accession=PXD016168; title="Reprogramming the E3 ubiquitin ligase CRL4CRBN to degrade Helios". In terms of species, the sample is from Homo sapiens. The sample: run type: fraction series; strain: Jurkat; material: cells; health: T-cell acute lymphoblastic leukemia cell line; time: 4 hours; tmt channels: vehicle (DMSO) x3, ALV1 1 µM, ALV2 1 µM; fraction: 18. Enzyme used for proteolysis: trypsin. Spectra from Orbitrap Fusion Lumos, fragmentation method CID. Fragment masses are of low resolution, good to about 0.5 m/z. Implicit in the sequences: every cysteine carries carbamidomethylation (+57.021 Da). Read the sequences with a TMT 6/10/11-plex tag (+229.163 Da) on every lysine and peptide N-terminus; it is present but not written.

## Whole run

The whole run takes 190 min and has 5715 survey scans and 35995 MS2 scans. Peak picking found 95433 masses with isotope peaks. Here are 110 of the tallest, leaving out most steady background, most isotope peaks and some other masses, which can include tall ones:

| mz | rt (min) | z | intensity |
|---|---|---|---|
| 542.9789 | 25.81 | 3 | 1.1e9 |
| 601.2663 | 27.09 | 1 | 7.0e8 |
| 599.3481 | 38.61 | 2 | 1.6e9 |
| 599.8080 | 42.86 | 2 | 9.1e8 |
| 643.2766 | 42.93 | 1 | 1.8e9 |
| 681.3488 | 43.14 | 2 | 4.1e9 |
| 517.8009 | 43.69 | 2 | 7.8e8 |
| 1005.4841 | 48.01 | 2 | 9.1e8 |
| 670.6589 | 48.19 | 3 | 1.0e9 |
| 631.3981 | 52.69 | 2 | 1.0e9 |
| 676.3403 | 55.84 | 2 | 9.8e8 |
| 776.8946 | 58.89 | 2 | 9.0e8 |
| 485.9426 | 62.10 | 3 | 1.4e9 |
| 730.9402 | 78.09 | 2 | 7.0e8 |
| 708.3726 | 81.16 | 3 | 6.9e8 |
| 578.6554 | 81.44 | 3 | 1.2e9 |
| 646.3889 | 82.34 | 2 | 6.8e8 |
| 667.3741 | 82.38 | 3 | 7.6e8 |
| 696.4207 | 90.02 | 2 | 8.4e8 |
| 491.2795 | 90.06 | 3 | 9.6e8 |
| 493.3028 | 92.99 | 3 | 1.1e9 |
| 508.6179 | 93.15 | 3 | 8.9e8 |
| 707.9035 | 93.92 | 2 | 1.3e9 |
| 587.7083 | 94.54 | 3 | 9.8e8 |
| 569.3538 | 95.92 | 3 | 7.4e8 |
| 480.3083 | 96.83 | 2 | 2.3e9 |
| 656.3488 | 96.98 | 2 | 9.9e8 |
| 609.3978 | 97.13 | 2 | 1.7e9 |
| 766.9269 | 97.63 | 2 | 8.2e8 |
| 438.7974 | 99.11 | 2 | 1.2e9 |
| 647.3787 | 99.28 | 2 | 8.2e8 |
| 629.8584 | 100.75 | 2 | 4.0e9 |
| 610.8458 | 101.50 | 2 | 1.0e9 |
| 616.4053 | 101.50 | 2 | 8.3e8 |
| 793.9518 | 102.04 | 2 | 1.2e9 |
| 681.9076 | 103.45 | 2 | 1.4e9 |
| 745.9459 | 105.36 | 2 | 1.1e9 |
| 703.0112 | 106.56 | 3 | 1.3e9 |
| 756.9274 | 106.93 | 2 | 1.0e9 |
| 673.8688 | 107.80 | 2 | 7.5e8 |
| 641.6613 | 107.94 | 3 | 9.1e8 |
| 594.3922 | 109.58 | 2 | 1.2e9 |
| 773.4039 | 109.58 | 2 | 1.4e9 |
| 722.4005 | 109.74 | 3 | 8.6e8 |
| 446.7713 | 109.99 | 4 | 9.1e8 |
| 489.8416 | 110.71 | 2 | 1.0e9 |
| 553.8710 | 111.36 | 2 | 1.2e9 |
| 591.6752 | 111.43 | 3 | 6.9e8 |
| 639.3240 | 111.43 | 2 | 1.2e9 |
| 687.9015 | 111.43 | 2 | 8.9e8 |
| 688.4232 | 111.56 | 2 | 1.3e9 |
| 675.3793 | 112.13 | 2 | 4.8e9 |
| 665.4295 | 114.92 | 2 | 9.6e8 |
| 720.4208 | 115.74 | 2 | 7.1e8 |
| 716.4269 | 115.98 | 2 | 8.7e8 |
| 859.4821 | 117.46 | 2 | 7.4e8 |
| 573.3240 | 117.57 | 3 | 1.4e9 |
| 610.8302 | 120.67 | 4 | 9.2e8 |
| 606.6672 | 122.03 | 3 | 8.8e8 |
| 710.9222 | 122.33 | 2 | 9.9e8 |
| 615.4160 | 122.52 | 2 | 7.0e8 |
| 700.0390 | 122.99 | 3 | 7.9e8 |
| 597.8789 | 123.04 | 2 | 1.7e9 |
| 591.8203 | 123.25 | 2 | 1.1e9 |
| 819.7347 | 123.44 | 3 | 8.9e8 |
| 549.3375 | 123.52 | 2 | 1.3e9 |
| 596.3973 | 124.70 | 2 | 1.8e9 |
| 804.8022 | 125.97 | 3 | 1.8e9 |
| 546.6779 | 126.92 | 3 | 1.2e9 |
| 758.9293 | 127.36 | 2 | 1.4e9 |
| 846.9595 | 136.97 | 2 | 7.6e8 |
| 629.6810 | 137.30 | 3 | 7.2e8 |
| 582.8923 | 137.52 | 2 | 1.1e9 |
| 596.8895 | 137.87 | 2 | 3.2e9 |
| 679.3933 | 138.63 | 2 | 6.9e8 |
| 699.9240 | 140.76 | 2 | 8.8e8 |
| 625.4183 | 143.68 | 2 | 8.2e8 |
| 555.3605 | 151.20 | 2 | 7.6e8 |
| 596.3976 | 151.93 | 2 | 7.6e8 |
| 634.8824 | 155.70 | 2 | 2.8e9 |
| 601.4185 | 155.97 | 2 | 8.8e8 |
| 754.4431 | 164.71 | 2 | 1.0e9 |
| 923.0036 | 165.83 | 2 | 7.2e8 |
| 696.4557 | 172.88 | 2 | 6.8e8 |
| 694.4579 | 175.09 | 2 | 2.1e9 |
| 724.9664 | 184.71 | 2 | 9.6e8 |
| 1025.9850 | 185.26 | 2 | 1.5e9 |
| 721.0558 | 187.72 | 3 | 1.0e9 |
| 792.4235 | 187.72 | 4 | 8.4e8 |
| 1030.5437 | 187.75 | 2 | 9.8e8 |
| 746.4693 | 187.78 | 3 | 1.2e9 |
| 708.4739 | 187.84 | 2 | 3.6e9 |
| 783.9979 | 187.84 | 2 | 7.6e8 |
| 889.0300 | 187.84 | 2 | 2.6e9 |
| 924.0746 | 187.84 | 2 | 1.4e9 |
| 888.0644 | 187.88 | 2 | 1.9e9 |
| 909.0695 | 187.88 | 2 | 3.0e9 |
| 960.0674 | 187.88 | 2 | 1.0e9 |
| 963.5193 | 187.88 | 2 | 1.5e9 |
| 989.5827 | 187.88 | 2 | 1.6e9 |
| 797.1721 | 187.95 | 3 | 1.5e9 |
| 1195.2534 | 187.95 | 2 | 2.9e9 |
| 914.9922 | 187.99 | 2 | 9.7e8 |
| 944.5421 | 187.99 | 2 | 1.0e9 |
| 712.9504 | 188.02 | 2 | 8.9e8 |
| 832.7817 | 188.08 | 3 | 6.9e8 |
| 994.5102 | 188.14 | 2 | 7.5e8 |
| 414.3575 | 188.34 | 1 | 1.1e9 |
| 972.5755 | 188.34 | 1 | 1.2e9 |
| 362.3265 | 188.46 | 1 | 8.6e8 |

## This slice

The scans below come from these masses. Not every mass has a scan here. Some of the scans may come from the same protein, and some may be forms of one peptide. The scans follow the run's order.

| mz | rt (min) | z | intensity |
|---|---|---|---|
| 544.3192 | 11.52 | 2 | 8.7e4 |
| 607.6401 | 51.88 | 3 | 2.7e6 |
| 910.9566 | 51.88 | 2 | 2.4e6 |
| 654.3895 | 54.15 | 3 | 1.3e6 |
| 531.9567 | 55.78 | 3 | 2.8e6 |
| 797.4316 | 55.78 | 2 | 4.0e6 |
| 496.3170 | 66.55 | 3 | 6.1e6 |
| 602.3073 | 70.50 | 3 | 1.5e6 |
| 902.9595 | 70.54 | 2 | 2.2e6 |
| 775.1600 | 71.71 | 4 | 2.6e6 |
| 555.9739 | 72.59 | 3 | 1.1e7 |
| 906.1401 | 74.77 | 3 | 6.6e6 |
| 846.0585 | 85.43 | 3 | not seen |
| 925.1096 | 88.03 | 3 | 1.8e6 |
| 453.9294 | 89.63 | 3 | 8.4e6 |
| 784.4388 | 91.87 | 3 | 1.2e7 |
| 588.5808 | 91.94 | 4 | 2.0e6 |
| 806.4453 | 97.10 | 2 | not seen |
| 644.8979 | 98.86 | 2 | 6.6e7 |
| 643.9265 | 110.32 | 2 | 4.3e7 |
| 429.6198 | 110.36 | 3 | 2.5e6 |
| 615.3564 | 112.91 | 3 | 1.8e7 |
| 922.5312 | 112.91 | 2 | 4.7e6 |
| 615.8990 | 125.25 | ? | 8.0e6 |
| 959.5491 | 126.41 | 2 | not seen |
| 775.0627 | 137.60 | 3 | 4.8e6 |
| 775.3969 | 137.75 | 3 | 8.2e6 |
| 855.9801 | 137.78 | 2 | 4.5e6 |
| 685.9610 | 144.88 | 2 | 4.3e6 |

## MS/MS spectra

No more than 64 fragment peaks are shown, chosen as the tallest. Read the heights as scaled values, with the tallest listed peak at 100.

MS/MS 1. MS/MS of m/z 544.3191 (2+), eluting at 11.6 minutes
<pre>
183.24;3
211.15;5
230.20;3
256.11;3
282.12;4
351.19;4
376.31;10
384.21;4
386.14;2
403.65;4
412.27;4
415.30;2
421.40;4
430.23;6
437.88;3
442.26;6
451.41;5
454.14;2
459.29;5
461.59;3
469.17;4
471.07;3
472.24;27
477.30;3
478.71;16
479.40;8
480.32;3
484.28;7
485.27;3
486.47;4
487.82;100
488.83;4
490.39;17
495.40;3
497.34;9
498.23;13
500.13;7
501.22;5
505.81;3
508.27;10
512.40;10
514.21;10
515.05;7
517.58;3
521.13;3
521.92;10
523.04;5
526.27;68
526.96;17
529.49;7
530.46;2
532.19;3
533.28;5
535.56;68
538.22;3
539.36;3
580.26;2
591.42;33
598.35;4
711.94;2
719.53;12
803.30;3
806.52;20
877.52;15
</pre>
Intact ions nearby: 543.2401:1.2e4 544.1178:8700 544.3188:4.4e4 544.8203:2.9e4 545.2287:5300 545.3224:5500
Plausible peptides: no peptide assigned

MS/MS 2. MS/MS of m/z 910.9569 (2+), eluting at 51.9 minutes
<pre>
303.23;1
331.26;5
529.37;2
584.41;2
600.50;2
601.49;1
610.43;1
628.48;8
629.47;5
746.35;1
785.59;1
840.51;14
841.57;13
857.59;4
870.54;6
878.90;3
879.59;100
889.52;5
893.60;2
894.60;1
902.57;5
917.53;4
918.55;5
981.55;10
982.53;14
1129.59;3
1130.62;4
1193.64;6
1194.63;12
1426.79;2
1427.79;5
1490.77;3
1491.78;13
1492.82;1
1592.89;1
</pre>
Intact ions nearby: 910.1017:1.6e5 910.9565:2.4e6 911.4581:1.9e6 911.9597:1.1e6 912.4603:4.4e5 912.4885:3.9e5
Plausible peptides: {"TPTVPDSPGYM[+15.9949]GPTR": 0.90}
Source protein: Protein MTSS 2 (MTSS2, Q765P7)
Peak labels: [(981.55, "y9"), (1193.64, "y11"), (1490.77, "y14"), (331.26, "b1"), (529.37, "b3"), (628.48, "b4"), (840.51, "b6"), (610.43, "b4-H2O"), (303.23, "a1"), (600.50, "a4")]

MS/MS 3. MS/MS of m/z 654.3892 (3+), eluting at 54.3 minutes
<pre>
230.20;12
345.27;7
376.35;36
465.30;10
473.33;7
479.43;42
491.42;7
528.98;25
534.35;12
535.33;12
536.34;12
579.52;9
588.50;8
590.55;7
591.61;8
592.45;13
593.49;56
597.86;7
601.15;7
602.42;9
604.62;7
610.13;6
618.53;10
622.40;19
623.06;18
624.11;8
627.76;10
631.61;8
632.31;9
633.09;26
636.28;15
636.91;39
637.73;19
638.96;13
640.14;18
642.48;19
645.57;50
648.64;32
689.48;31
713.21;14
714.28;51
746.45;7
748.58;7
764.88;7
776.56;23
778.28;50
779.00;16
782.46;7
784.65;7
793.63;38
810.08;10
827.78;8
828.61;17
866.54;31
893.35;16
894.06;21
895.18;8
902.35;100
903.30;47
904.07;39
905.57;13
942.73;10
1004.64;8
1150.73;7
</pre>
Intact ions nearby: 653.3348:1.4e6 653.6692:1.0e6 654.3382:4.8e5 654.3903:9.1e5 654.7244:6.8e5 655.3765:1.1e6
Plausible peptides: {"IKQEVESPTDK": 0.99}
Source protein: Transcriptional activator Myb (MYB, P10242)
Peak labels: [(376.35, "y1"), (491.42, "y2"), (592.45, "y3"), (689.48, "y4"), (345.27, "y4++"), (776.56, "y5"), (905.57, "y6"), (1004.64, "y7"), (631.61, "y9++"), (810.08, "y10++"), (828.61, "b3"), (479.43, "b4++"), (528.98, "b5++"), (593.49, "b6++"), (636.91, "b7++"), (793.63, "b10++"), (473.33, "y2-H2O"), (622.40, "y9-H2O++"), (784.65, "b10-H2O++"), (648.64, "p-H2O+++")]

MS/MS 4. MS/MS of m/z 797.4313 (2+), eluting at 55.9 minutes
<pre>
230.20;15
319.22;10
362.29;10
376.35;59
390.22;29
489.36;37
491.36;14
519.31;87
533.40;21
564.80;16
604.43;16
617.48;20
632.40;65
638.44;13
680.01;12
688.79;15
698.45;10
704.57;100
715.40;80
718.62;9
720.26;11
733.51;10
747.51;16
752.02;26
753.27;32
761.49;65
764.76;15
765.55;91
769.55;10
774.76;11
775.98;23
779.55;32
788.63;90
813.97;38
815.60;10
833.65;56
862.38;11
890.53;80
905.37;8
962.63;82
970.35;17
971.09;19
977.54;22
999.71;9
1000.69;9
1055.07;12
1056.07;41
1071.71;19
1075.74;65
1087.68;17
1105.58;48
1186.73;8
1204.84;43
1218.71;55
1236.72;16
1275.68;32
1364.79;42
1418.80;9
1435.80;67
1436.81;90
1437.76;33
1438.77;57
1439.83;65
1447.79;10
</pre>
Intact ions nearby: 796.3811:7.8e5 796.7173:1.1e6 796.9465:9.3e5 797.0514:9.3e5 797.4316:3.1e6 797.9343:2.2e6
Plausible peptides: {"CEIEESQLK": 0.99}
Source protein: Serologically defined colon cancer antigen 8 (SDCCAG8, Q86SQ7)
Peak labels: [(376.35, "y1"), (489.36, "y2"), (617.48, "y3"), (704.57, "y4"), (833.65, "y5"), (962.63, "y6"), (1075.74, "y7"), (1204.84, "y8"), (390.22, "b1"), (519.31, "b2"), (632.40, "b3"), (761.49, "b4"), (890.53, "b5"), (977.54, "b6"), (1105.58, "b7"), (1218.71, "b8"), (815.60, "y5-H2O"), (1186.73, "y8-H2O"), (1087.68, "b7-H2O"), (362.29, "a1"), (491.36, "a2"), (604.43, "a3"), (733.51, "a4"), (788.63, "p-H2O++")]

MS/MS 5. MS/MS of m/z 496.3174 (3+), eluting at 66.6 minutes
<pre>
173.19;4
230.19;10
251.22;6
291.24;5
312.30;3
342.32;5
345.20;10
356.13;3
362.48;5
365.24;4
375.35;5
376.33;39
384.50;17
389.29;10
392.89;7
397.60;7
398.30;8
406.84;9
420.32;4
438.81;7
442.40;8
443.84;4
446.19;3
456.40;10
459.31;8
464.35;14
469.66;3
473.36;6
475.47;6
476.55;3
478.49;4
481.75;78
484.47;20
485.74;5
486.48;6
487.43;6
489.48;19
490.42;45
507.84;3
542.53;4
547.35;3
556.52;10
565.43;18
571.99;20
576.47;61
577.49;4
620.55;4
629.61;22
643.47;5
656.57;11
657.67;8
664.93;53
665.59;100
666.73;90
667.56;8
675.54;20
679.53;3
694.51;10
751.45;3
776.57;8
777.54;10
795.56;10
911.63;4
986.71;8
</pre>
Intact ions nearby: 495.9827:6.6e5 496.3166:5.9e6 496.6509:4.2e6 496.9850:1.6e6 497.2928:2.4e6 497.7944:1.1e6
Plausible peptides: {"DRPLTVSLK": 0.99}
Source protein: G kinase-anchoring protein 1 (GKAP1, Q5VSY0)
Peak labels: [(376.33, "y1"), (489.48, "y2"), (576.47, "y3"), (675.54, "y4"), (776.57, "y5"), (986.71, "y7"), (571.99, "y8++"), (345.20, "b1"), (251.22, "b2++"), (406.84, "b5++"), (911.63, "b6"), (456.40, "b6++"), (556.52, "b8++"), (694.51, "b4-NH3"), (795.56, "b5-NH3"), (473.36, "a2"), (490.42, "p-H2O+++"), (577.49, "y3 iso1")]

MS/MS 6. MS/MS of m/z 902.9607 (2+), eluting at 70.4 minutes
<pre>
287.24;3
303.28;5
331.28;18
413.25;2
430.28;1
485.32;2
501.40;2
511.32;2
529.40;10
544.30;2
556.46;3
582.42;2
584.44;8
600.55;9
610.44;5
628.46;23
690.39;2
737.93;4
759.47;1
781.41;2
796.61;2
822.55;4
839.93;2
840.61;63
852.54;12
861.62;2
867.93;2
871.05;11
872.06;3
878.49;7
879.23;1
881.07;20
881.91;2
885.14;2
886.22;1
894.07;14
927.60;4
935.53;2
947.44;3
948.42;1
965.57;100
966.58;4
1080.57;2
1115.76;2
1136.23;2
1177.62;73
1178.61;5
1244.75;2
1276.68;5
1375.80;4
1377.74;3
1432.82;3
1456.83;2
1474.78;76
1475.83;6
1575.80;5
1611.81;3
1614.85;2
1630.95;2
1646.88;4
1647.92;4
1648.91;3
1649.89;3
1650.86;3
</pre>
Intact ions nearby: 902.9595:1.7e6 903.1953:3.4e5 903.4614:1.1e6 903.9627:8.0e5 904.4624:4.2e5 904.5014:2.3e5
Against scan 2, the neutral mass is about 15.99 Da lighter. Shared peaks include that scan's b1, b3, b4 and b6. Moved by the same mass: that scan's y9 to 965.57, y11 to 1177.62, y14 to 1474.78.
Plausible peptides: {"TPTVPDSPGYMGPTR": 0.99}
Source protein: Protein MTSS 2 (MTSS2, Q765P7)
Peak labels: [(430.28, "y4"), (878.49, "y8"), (965.57, "y9"), (1177.62, "y11"), (1276.68, "y12"), (1377.74, "y13"), (1474.78, "y14"), (737.93, "y14++"), (331.28, "b1"), (529.40, "b3"), (628.46, "b4"), (840.61, "b6"), (927.60, "b7"), (1244.75, "b10"), (1375.80, "b11"), (1432.82, "b12"), (1630.95, "b14"), (947.44, "y9-H2O"), (1456.83, "y14-H2O"), (511.32, "b3-H2O"), (610.44, "b4-H2O"), (822.55, "b6-H2O"), (303.28, "a1"), (501.40, "a3"), (600.55, "a4"), (894.07, "p-H2O++"), (966.58, "y9 iso1"), (1178.61, "y11 iso1"), (1475.83, "y14 iso1")]

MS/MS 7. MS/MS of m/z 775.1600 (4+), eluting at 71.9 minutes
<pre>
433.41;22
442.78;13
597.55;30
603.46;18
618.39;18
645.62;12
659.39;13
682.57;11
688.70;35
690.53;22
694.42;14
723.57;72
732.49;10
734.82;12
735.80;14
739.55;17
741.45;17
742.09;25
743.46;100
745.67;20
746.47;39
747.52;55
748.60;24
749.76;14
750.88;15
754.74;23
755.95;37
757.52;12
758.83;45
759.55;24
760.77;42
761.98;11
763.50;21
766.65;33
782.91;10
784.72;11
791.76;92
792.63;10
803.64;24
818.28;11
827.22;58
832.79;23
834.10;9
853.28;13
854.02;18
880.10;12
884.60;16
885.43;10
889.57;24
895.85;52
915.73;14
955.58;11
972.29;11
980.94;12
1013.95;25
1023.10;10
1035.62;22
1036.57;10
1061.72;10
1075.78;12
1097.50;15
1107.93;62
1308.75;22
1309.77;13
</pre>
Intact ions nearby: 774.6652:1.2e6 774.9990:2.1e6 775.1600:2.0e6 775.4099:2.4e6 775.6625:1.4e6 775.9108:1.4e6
Plausible peptides: {"SQSLSSTDSSVHAPSEITVAHGSGLGK": 0.99}
Source protein: Phosphatidylinositide phosphatase SAC2 (INPP5F, Q9Y2H2)
Peak labels: [(433.41, "y2"), (603.46, "y4"), (690.53, "y5"), (747.52, "y6"), (884.60, "y7"), (955.58, "y8"), (791.76, "y14++"), (827.22, "y15++"), (895.85, "y16++"), (597.55, "y16+++"), (688.70, "y19+++"), (760.77, "y21+++"), (645.62, "b4"), (732.49, "b5"), (1035.62, "b8"), (1308.75, "b11"), (723.57, "b12++"), (758.83, "b13++"), (915.73, "b16++"), (972.29, "b17++"), (1107.93, "b20++"), (784.72, "b21+++"), (832.79, "b23+++"), (748.60, "y6 iso1"), (885.43, "y7 iso1"), (1036.57, "b8 iso1"), (1309.77, "b11 iso1")]

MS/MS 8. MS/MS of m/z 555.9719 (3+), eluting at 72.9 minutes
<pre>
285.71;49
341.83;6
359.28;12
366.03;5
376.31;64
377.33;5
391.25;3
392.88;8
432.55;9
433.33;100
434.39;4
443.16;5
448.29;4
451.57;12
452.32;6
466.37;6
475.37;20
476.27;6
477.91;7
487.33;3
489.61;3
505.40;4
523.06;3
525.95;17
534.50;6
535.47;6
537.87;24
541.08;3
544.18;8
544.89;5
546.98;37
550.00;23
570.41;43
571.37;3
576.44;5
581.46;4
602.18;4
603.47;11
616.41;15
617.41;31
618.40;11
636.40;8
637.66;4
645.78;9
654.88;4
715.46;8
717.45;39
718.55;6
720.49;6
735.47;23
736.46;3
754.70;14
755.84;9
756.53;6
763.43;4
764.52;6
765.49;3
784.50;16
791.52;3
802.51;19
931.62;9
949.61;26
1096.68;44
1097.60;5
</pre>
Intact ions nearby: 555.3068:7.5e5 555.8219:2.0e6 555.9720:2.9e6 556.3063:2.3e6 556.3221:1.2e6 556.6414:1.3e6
Plausible peptides: {"QEEVSFFHGK": 0.99}
Source protein: Kinesin-like protein KIF18A (KIF18A, Q8NI77)
Peak labels: [(376.31, "y1"), (433.33, "y2"), (570.41, "y3"), (285.71, "y3++"), (717.45, "y4"), (525.95, "y7++"), (654.88, "y9++"), (487.33, "b2"), (616.41, "b3"), (715.46, "b4"), (802.51, "b5"), (949.61, "b6"), (475.37, "b6++"), (1096.68, "b7"), (617.41, "b8++"), (784.50, "b5-H2O"), (392.88, "b5-H2O++"), (931.62, "b6-H2O"), (466.37, "b6-H2O++"), (359.28, "y1-NH3 or y4++"), (645.78, "b9++ or y9-H2O++"), (550.00, "p-H2O+++"), (377.33, "y1 iso1"), (434.39, "y2 iso1"), (571.37, "y3 iso1"), (718.55, "y4 iso1"), (1097.60, "b7 iso1")]

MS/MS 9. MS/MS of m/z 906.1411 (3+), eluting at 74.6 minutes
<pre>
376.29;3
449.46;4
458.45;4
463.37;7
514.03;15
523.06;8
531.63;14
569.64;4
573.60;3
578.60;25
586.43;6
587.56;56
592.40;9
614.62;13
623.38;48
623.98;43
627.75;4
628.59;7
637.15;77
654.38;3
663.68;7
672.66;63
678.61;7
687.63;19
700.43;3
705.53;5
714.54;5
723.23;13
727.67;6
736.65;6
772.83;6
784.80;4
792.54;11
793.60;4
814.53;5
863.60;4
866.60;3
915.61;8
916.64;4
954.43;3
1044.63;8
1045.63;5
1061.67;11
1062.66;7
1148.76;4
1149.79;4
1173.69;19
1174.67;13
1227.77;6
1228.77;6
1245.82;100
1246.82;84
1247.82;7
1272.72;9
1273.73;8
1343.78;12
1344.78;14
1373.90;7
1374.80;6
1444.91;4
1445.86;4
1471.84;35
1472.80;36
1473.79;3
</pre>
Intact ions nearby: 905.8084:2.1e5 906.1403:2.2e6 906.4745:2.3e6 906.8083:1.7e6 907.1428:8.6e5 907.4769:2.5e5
Plausible peptides: {"QVENGGTEEVAQPSPTASLESK": 0.99}
Source protein: MICAL-like protein 1 (MICALL1, Q8N3F8)
Peak labels: [(376.29, "y1"), (463.37, "y2"), (592.40, "y3"), (705.53, "y4"), (792.54, "y5"), (863.60, "y6"), (1061.67, "y8"), (531.63, "y8++"), (1148.76, "y9"), (1245.82, "y10"), (623.38, "y10++"), (1373.90, "y11"), (687.63, "y11++"), (1444.91, "y12"), (723.23, "y12++"), (586.43, "b3"), (700.43, "b4"), (814.53, "b6"), (915.61, "b7"), (1044.63, "b8"), (1173.69, "b9"), (587.56, "b9++"), (1272.72, "b10"), (637.15, "b10++"), (1343.78, "b11"), (672.66, "b11++"), (1471.84, "b12"), (736.65, "b12++"), (1227.77, "y10-H2O"), (1228.77, "y10-NH3"), (793.60, "y5 iso1"), (916.64, "b7 iso1"), (1045.63, "b8 iso1"), (1062.66, "y8 iso1"), (1174.67, "b9 iso1"), (1246.82, "y10 iso1"), (1273.73, "b10 iso1"), (1374.80, "y11 iso1"), (1445.86, "y12 iso1"), (1472.80, "b12 iso1")]

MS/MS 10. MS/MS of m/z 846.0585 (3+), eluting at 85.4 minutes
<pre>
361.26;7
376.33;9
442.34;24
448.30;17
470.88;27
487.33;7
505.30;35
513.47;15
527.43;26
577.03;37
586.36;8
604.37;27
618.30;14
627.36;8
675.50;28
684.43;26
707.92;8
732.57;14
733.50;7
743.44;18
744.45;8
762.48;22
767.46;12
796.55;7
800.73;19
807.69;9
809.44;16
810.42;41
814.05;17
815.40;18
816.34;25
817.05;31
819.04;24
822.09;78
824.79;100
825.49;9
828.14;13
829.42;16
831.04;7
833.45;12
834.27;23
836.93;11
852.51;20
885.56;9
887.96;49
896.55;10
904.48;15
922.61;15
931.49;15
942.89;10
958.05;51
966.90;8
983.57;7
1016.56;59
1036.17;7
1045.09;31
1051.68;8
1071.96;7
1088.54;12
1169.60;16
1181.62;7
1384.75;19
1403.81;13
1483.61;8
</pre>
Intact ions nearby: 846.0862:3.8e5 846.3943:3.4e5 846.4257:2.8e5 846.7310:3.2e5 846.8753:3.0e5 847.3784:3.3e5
Plausible peptides: {"ESTDFSSSSQEAFAASAVGSGER": 0.99}
Source protein: Zinc finger and BTB domain-containing protein 22 (ZBTB22, O15209)
Peak labels: [(361.26, "y3"), (448.30, "y4"), (505.30, "y5"), (604.37, "y6"), (675.50, "y7"), (762.48, "y8"), (833.45, "y9"), (904.48, "y10"), (1051.68, "y11"), (809.44, "b5"), (896.55, "b6"), (983.57, "b7"), (707.92, "b11++"), (743.44, "b12++"), (817.05, "b13++"), (852.51, "b14++"), (887.96, "b15++"), (931.49, "b16++"), (966.90, "b17++"), (1016.56, "b18++"), (1045.09, "b19++"), (1088.54, "b20++"), (1181.62, "b22++"), (487.33, "y5-H2O"), (586.36, "y6-H2O"), (815.40, "y9-H2O"), (922.61, "b16-H2O++"), (958.05, "b17-H2O++"), (1036.17, "b19-H2O++")]

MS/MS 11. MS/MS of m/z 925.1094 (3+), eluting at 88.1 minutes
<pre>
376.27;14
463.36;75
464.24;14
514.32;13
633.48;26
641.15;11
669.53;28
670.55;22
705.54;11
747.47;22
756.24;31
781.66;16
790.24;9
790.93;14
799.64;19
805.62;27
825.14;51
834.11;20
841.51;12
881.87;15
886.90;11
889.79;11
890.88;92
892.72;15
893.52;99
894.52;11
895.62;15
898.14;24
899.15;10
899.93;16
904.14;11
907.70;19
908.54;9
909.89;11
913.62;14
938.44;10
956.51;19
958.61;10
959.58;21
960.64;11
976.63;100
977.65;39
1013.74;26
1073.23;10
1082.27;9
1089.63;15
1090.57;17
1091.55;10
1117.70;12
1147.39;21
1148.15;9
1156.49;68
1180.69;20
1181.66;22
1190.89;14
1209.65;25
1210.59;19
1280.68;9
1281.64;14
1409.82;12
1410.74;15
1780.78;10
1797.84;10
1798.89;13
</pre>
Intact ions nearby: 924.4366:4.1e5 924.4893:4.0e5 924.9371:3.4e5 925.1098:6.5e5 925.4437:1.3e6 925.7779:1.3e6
Plausible peptides: {"QSS[+79.9663]PSCGPVAETSSIGNGDGISK": 0.70, "QS[+79.9663]SPSCGPVAETSSIGNGDGISK": 0.20, "QSSPS[+79.9663]CGPVAETSSIGNGDGISK": 0.05}
The peaks do not settle the modification site.
Source protein: Mitogen-activated protein kinase kinase kinase kinase 5 (MAP4K5, Q9Y4K4)
Peak labels, taking the likeliest candidate: [(376.27, "y1"), (463.36, "y2"), (633.48, "y4"), (805.62, "y6"), (976.63, "y8"), (1089.63, "y9"), (909.89, "y17++"), (956.51, "b6"), (1209.65, "b9"), (1280.68, "b10"), (1409.82, "b11"), (705.54, "b11++"), (756.24, "b12++"), (799.64, "b13++"), (1797.84, "b15"), (1013.74, "b18++"), (1156.49, "b21++"), (958.61, "y8-H2O"), (959.58, "y8-NH3"), (514.32, "b3-H3PO4"), (938.44, "b6-H2O"), (834.11, "b14-H2O++"), (890.88, "b15-H2O++"), (1090.57, "b20-H2O++"), (1181.66, "a9"), (892.72, "p-H3PO4+++"), (464.24, "y2 iso1"), (960.64, "y8-NH3 iso1"), (977.65, "y8 iso1"), (1210.59, "b9 iso1"), (1798.89, "b15 iso1")]

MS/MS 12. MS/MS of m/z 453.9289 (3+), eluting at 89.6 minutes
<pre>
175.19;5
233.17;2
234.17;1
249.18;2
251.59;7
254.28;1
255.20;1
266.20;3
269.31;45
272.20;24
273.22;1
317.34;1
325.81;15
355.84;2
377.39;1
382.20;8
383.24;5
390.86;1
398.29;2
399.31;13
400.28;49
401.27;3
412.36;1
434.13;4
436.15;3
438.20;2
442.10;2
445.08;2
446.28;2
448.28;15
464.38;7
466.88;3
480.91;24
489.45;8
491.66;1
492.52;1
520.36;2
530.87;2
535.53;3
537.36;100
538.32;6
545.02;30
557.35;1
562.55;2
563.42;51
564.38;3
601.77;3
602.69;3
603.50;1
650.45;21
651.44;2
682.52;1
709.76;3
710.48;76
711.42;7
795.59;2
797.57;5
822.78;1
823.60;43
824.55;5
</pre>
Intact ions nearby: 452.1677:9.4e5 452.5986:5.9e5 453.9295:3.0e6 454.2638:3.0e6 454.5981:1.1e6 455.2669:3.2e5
Plausible peptides: {"FSVFIHQPR": 0.99}
Source protein: UPF0415 protein C7orf25 (C7orf25, Q9BPX7)
Peak labels: [(175.19, "y1"), (272.20, "y2"), (400.28, "y3"), (537.36, "y4"), (269.31, "y4++"), (650.45, "y5"), (325.81, "y5++"), (797.57, "y6"), (399.31, "y6++"), (464.38, "b2"), (563.42, "b3"), (710.48, "b4"), (355.84, "b4++"), (823.60, "b5"), (480.91, "b6++"), (545.02, "b7++"), (382.20, "y3-H2O"), (520.36, "y4-NH3"), (448.28, "p-H2O+++"), (401.27, "y3 iso1"), (538.32, "y4 iso1"), (564.38, "b3 iso1"), (651.44, "y5 iso1"), (711.42, "b4 iso1"), (824.55, "b5 iso1")]

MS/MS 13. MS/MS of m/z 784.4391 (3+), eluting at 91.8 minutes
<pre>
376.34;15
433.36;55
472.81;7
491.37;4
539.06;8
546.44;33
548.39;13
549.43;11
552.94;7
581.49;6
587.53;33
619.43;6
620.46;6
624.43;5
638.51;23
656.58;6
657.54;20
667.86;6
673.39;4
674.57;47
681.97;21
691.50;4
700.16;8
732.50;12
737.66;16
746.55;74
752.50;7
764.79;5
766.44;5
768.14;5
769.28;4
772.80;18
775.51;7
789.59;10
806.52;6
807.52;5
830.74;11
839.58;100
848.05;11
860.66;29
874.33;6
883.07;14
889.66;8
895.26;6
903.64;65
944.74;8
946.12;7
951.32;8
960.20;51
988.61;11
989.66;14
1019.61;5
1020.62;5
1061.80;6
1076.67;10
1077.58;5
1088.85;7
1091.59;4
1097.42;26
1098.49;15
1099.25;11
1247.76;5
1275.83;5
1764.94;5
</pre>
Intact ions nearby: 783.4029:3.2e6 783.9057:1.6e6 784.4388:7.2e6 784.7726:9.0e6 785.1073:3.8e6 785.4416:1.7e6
Plausible peptides: {"KPLFCGNSEADQLGK": 0.99}
Source protein: Cyclin-dependent kinase 4 (CDK4, P11802)
Peak labels: [(376.34, "y1"), (433.36, "y2"), (546.44, "y3"), (674.57, "y4"), (789.59, "y5"), (860.66, "y6"), (989.66, "y7"), (1076.67, "y8"), (539.06, "y8++"), (1247.76, "y10"), (624.43, "y10++"), (1764.94, "y14"), (883.07, "y14++"), (587.53, "b1"), (944.74, "b4"), (472.81, "b4++"), (552.94, "b5++"), (581.49, "b6++"), (1275.83, "b7"), (638.51, "b7++"), (681.97, "b8++"), (746.55, "b9++"), (839.58, "b11++"), (903.64, "b12++"), (960.20, "b13++"), (988.61, "b14++"), (657.54, "y4-NH3"), (737.66, "b9-H2O++"), (830.74, "b11-H2O++"), (951.32, "b13-H2O++"), (1077.58, "y8 iso1")]

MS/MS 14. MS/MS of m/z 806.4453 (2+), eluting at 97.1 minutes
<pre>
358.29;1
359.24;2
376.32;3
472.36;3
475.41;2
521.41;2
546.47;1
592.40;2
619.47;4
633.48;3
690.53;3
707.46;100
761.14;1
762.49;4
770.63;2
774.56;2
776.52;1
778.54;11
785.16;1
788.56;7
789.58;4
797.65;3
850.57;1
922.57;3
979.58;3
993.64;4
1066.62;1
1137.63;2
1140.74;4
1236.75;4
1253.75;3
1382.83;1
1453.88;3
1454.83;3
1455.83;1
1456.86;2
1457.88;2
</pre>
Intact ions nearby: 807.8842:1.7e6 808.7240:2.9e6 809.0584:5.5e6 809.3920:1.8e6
Plausible peptides: {"ELFACESAVK": 0.99}
Source protein: UPF0415 protein C7orf25 (C7orf25, Q9BPX7)
Peak labels: [(376.32, "y1"), (475.41, "y2"), (546.47, "y3"), (633.48, "y4"), (762.49, "y5"), (922.57, "y6"), (993.64, "y7"), (1140.74, "y8"), (1253.75, "y9"), (472.36, "b2"), (619.47, "b3"), (690.53, "b4"), (850.57, "b5"), (979.58, "b6"), (1066.62, "b7"), (1137.63, "b8"), (797.65, "p-H2O++")]

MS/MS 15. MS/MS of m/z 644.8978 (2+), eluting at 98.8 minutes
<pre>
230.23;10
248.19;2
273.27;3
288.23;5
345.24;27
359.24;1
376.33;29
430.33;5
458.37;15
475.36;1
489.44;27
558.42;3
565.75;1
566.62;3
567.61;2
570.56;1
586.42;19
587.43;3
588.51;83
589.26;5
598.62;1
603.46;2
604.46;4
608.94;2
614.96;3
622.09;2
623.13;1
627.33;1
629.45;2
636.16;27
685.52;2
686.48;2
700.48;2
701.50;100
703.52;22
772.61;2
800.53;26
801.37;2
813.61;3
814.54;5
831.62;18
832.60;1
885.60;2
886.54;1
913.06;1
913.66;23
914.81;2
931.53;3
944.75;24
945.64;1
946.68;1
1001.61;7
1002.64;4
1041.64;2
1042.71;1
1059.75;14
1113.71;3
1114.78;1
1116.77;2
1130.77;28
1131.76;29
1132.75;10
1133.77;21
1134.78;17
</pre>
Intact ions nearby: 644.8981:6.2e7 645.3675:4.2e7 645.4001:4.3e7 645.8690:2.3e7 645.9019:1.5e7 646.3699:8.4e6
Plausible peptides: {"DLQDVLK": 0.50, "DLQDVIK": 0.50}
Mass alone cannot separate the I and L versions.
Source protein: Transcriptional activator Myb (MYB, P10242) (or a close relative)
Peak labels, taking the likeliest candidate: [(376.33, "y1"), (489.44, "y2"), (588.51, "y3"), (703.52, "y4"), (831.62, "y5"), (944.75, "y6"), (345.24, "b1"), (458.37, "b2"), (586.42, "b3"), (701.50, "b4"), (800.53, "b5"), (913.66, "b6"), (685.52, "y4-H2O"), (813.61, "y5-H2O"), (814.54, "y5-NH3"), (430.33, "a2"), (558.42, "a3"), (636.16, "p-H2O++"), (587.43, "b3 iso1"), (801.37, "b5 iso1"), (832.60, "y5 iso1"), (914.81, "b6 iso1"), (945.64, "y6 iso1")]

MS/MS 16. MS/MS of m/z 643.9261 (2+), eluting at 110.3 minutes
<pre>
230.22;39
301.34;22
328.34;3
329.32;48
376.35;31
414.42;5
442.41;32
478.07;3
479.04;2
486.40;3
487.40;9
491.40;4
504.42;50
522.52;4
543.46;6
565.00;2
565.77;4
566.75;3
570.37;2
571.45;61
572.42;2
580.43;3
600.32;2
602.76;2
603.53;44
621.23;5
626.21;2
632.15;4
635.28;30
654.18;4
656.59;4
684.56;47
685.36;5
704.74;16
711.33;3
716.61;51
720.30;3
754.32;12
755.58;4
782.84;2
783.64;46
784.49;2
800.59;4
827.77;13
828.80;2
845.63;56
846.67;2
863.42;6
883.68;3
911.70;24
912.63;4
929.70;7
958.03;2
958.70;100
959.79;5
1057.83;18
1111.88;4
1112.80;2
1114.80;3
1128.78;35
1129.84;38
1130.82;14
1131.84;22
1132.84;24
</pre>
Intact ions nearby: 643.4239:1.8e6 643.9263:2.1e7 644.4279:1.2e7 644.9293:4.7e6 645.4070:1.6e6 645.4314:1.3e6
Plausible peptides: {"VIELVQK": 0.90, "VLEIVQK": 0.10}
Mass alone cannot separate the I and L versions.
Source protein: Transcriptional activator Myb (MYB, P10242) (or a close relative)
Peak labels, taking the likeliest candidate: [(376.35, "y1"), (504.42, "y2"), (603.53, "y3"), (716.61, "y4"), (845.63, "y5"), (958.70, "y6"), (329.32, "b1"), (442.41, "b2"), (571.45, "b3"), (684.56, "b4"), (783.64, "b5"), (911.70, "b6"), (486.40, "y2-H2O"), (487.40, "y2-NH3"), (301.34, "a1"), (414.42, "a2"), (543.46, "a3"), (656.59, "a4"), (755.58, "a5"), (883.68, "a6"), (635.28, "p-H2O++"), (572.42, "b3 iso1"), (784.49, "b5 iso1"), (846.67, "y5 iso1"), (912.63, "b6 iso1"), (959.79, "y6 iso1")]

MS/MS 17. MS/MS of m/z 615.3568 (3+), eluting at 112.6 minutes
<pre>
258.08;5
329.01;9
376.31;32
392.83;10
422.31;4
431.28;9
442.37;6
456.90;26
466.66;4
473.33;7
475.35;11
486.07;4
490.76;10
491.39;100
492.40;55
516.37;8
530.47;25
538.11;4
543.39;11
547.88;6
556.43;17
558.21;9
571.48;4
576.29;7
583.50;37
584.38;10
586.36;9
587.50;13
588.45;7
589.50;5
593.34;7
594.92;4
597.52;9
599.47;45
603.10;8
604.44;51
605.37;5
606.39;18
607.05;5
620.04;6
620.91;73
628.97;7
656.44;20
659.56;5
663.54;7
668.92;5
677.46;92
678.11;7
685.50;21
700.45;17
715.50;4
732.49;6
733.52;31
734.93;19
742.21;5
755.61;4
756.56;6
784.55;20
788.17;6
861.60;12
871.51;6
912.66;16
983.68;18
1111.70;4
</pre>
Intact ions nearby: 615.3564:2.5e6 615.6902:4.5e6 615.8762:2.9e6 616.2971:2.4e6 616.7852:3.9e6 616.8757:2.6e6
Plausible peptides: {"LEALQQAQEIDK": 0.99}
Source protein: Ribosome quality control complex subunit NEMF (NEMF, O60524)
Peak labels: [(376.31, "y1"), (491.39, "y2"), (604.44, "y3"), (733.52, "y4"), (861.60, "y5"), (431.28, "y5++"), (594.92, "y8++"), (543.39, "b3"), (656.44, "b4"), (329.01, "b4++"), (784.55, "b5"), (392.83, "b5++"), (912.66, "b6"), (456.90, "b6++"), (983.68, "b7"), (1111.70, "b8"), (556.43, "b8++"), (620.91, "b9++"), (677.46, "b10++"), (734.93, "b11++"), (473.33, "y2-H2O"), (587.50, "y3-NH3"), (715.50, "y4-H2O"), (756.56, "a5"), (605.37, "y3 iso1")]

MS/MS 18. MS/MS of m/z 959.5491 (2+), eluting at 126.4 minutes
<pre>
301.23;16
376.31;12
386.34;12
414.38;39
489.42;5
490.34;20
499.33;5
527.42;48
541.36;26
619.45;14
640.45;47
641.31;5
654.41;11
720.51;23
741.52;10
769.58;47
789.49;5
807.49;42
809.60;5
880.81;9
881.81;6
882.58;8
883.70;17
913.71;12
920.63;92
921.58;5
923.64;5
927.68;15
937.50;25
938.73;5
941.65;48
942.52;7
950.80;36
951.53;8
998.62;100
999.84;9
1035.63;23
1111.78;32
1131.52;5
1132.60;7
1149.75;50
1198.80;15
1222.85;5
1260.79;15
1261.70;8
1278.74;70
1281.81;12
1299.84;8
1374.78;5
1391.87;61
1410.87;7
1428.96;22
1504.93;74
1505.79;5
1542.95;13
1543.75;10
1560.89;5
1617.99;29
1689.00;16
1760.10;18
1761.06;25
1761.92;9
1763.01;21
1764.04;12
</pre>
Plausible peptides: {"AILLENDLSTENK": 0.99}
Source protein: Ankyrin repeat domain-containing protein 11 (ANKRD11, Q6UB99)
Peak labels: [(376.31, "y1"), (490.34, "y2"), (619.45, "y3"), (720.51, "y4"), (807.49, "y5"), (920.63, "y6"), (1035.63, "y7"), (1149.75, "y8"), (1278.74, "y9"), (1391.87, "y10"), (1504.93, "y11"), (1617.99, "y12"), (809.60, "y12++"), (301.23, "b1"), (414.38, "b2"), (527.42, "b3"), (769.58, "b5"), (883.70, "b6"), (998.62, "b7"), (1111.78, "b8"), (1198.80, "b9"), (1299.84, "b10"), (1428.96, "b11"), (1542.95, "b12"), (789.49, "y5-H2O"), (1132.60, "y8-NH3"), (1260.79, "y9-H2O"), (1374.78, "y10-NH3"), (1281.81, "b10-H2O"), (1410.87, "b11-H2O"), (386.34, "a2"), (499.33, "a3"), (741.52, "a5"), (950.80, "p-H2O++"), (921.58, "y6 iso1"), (1505.79, "y11 iso1")]

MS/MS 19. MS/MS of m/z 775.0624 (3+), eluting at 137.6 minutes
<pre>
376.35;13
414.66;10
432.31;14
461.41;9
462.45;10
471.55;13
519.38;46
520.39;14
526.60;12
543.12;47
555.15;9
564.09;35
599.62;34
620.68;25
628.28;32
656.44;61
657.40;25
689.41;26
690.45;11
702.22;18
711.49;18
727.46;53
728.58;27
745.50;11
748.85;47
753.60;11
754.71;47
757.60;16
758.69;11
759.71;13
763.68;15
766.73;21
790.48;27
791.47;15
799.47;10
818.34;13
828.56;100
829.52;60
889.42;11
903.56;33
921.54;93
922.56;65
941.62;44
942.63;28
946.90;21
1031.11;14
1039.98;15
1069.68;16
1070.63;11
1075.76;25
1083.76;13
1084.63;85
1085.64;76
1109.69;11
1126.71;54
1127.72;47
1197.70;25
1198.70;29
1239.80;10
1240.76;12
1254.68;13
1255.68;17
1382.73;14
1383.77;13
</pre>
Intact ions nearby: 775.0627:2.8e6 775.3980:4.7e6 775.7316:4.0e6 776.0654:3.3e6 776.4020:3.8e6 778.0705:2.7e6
Plausible peptides: {"WASDTMYLGQLTAHSSVAR": 0.99}
Source protein: DNA-binding protein SMUBP-2 (IGHMBP2, P38935)
Peak labels: [(432.31, "y4"), (519.38, "y5"), (656.44, "y6"), (727.46, "y7"), (828.56, "y8"), (941.62, "y9"), (471.55, "y9++"), (1069.68, "y10"), (1126.71, "y11"), (564.09, "y11++"), (1239.80, "y12"), (620.68, "y12++"), (702.22, "y13++"), (818.34, "y15++"), (689.41, "b4"), (790.48, "b5"), (921.54, "b6"), (1084.63, "b7"), (1197.70, "b8"), (1254.68, "b9"), (628.28, "b9++"), (1382.73, "b10"), (748.85, "b11++"), (946.90, "b15++"), (1109.69, "y11-NH3"), (520.39, "y5 iso1"), (657.40, "y6 iso1"), (690.45, "b4 iso1"), (728.58, "y7 iso1"), (791.47, "b5 iso1"), (829.52, "y8 iso1"), (922.56, "b6 iso1"), (942.63, "y9 iso1"), (1070.63, "y10 iso1"), (1127.72, "y11 iso1"), (1383.77, "b10 iso1")]

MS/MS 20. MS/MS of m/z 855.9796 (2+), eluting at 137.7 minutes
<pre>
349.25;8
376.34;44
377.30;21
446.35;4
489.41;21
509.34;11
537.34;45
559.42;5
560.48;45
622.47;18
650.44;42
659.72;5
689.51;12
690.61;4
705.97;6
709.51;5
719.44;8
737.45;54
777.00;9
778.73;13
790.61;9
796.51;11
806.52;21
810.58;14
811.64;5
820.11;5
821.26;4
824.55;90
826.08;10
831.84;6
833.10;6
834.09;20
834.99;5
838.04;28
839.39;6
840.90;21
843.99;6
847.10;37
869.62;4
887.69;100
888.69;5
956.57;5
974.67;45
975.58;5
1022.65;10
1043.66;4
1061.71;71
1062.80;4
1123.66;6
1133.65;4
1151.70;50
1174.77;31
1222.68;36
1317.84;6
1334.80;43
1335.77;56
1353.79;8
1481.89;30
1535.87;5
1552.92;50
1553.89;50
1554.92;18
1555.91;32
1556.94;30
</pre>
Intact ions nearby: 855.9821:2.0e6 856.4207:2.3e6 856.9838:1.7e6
Plausible peptides: {"FCLSSPTEALK": 0.99}
Source protein: Putative Polycomb group protein ASXL2 (ASXL2, Q76L83)
Peak labels: [(376.34, "y1"), (489.41, "y2"), (560.48, "y3"), (689.51, "y4"), (790.61, "y5"), (887.69, "y6"), (974.67, "y7"), (1061.71, "y8"), (1174.77, "y9"), (1334.80, "y10"), (377.30, "b1"), (537.34, "b2"), (650.44, "b3"), (737.45, "b4"), (824.55, "b5"), (1022.65, "b7"), (1151.70, "b8"), (1222.68, "b9"), (1335.77, "b10"), (869.62, "y6-H2O"), (956.57, "y7-H2O"), (1043.66, "y8-H2O"), (719.44, "b4-H2O"), (806.52, "b5-H2O"), (1133.65, "b8-H2O"), (349.25, "a1"), (509.34, "a2"), (622.47, "a3"), (709.51, "a4"), (796.51, "a5"), (1123.66, "a8"), (847.10, "p-H2O++"), (690.61, "y4 iso1"), (888.69, "y6 iso1"), (975.58, "y7 iso1"), (1062.80, "y8 iso1")]

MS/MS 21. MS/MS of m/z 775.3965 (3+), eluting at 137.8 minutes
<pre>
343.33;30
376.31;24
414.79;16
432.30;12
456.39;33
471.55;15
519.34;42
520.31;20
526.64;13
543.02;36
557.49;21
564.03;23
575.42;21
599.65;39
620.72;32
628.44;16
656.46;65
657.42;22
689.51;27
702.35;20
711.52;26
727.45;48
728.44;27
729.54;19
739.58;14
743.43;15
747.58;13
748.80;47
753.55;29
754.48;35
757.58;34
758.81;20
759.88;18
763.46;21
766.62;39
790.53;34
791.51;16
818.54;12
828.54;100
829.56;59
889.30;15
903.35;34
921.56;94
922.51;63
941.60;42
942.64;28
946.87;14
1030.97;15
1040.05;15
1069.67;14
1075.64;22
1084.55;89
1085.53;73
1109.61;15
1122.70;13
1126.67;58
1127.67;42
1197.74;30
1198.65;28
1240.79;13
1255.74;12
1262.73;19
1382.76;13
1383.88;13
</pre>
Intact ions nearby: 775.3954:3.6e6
Plausible peptides: {"WASDTMYLGQLTAHSSVAR picked at isotope +1": 0.55, "WASDTMYLGQ[+0.9840]LTAHSSVAR": 0.40}
Either deamidation, or the instrument picked a heavier isotope.
Source protein: DNA-binding protein SMUBP-2 (IGHMBP2, P38935)
Peak labels, taking the likeliest candidate: [(432.30, "y4"), (519.34, "y5"), (656.46, "y6"), (727.45, "y7"), (828.54, "y8"), (414.79, "y8++"), (941.60, "y9"), (471.55, "y9++"), (1069.67, "y10"), (1126.67, "y11"), (564.03, "y11++"), (376.31, "y11+++"), (620.72, "y12++"), (702.35, "y13++"), (689.51, "b4"), (790.53, "b5"), (921.56, "b6"), (1084.55, "b7"), (1197.74, "b8"), (1382.76, "b10"), (748.80, "b11++"), (903.35, "b14++"), (946.87, "b15++"), (1109.61, "y11-NH3"), (739.58, "b11-H2O++"), (520.31, "y5 iso1"), (657.42, "y6 iso1"), (728.44, "y7 iso1"), (791.51, "b5 iso1"), (829.56, "y8 iso1"), (922.51, "b6 iso1"), (942.64, "y9 iso1"), (1085.53, "b7 iso1"), (1127.67, "y11 iso1"), (1198.65, "b8 iso1"), (1383.88, "b10 iso1")]

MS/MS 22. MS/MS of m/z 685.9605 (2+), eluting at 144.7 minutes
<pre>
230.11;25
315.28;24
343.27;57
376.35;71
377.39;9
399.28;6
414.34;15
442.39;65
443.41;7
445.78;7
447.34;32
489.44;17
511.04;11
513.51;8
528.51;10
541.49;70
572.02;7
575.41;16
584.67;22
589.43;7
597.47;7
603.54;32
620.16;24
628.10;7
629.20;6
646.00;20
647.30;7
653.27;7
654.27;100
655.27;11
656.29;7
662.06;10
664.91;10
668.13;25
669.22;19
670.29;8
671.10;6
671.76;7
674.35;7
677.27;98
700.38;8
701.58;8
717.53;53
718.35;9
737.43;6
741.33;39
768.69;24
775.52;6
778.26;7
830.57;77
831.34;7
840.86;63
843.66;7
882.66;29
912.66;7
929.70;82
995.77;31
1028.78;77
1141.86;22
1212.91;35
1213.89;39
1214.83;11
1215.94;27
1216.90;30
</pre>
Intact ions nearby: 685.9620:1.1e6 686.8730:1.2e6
Plausible peptides: {"LVVLNNLK": 0.99}
Source protein: Volume-regulated anion channel subunit LRRC8B (LRRC8B, Q6P9F7)
Peak labels: [(376.35, "y1"), (489.44, "y2"), (603.54, "y3"), (717.53, "y4"), (830.57, "y5"), (929.70, "y6"), (1028.78, "y7"), (343.27, "b1"), (442.39, "b2"), (541.49, "b3"), (768.69, "b5"), (882.66, "b6"), (995.77, "b7"), (912.66, "y6-NH3"), (315.28, "a1"), (414.34, "a2"), (513.51, "a3"), (677.27, "p-H2O++"), (377.39, "y1 iso1"), (443.41, "b2 iso1"), (718.35, "y4 iso1")]

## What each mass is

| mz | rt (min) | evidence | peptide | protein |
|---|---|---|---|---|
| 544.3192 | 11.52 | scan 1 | no label | - |
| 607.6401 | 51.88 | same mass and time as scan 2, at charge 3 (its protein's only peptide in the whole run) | TPTVPDSPGYM[+15.9949]GPTR | MTSS2 (rests on one peptide) |
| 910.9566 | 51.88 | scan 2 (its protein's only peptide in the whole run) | TPTVPDSPGYM[+15.9949]GPTR | MTSS2 (rests on one peptide) |
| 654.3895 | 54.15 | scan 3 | IKQEVESPTDK | MYB |
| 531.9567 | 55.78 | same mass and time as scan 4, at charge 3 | CEIEESQLK | SDCCAG8 |
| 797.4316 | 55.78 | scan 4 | CEIEESQLK | SDCCAG8 |
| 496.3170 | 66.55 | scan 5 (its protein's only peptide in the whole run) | DRPLTVSLK | GKAP1 (rests on one peptide) |
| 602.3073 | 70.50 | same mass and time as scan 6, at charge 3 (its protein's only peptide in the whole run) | TPTVPDSPGYMGPTR | MTSS2 (rests on one peptide) |
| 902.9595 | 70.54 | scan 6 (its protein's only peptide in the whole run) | TPTVPDSPGYMGPTR | MTSS2 (rests on one peptide) |
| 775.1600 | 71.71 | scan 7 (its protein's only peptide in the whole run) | SQSLSSTDSSVHAPSEITVAHGSGLGK | INPP5F (rests on one peptide) |
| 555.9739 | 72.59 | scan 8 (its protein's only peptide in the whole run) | QEEVSFFHGK | KIF18A (rests on one peptide) |
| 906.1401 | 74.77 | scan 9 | QVENGGTEEVAQPSPTASLESK | MICALL1 |
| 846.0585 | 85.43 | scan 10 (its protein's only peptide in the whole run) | ESTDFSSSSQEAFAASAVGSGER | ZBTB22 (rests on one peptide) |
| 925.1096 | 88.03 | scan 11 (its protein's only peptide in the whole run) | QSS[+79.9663]PSCGPVAETSSIGNGDGISK (site uncertain) | MAP4K5 (rests on one peptide) |
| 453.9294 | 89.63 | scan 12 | FSVFIHQPR | C7orf25 |
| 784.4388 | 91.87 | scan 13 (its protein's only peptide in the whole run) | KPLFCGNSEADQLGK | CDK4 (rests on one peptide) |
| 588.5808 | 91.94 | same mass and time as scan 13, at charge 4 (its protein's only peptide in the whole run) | KPLFCGNSEADQLGK | CDK4 (rests on one peptide) |
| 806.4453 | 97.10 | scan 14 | ELFACESAVK | C7orf25 |
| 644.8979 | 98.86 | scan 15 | DLQDVLK (I or L uncertain) | MYB (or a close relative) |
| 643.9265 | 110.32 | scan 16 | VIELVQK | MYB (or a close relative) |
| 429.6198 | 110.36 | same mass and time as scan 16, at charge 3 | VIELVQK | MYB (or a close relative) |
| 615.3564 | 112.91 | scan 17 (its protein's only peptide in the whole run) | LEALQQAQEIDK | NEMF (rests on one peptide) |
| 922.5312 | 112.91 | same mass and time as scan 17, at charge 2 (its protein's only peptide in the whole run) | LEALQQAQEIDK | NEMF (rests on one peptide) |
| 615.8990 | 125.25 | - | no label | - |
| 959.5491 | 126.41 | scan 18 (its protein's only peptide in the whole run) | AILLENDLSTENK | ANKRD11 (rests on one peptide) |
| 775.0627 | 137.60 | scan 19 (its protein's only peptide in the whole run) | WASDTMYLGQLTAHSSVAR | IGHMBP2 (rests on one peptide) |
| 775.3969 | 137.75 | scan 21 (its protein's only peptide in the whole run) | WASDTMYLGQLTAHSSVAR picked at isotope +1 (uncertain) | IGHMBP2 (rests on one peptide) |
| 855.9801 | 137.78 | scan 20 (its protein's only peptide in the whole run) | FCLSSPTEALK | ASXL2 (rests on one peptide) |
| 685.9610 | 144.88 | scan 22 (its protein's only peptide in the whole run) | LVVLNNLK | LRRC8B (rests on one peptide) |

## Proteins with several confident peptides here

- Scans 3, 15 and 16: 3 peptides of Transcriptional activator Myb (MYB, P10242). These scans cover residues 103-109, 497-503 and 526-536 of its 640 residues. 2 of the peptides could also come from a close relative.
- Scans 12 and 14: 2 peptides of UPF0415 protein C7orf25 (C7orf25, Q9BPX7). These scans cover residues 300-309 and 390-398 of its 421 residues.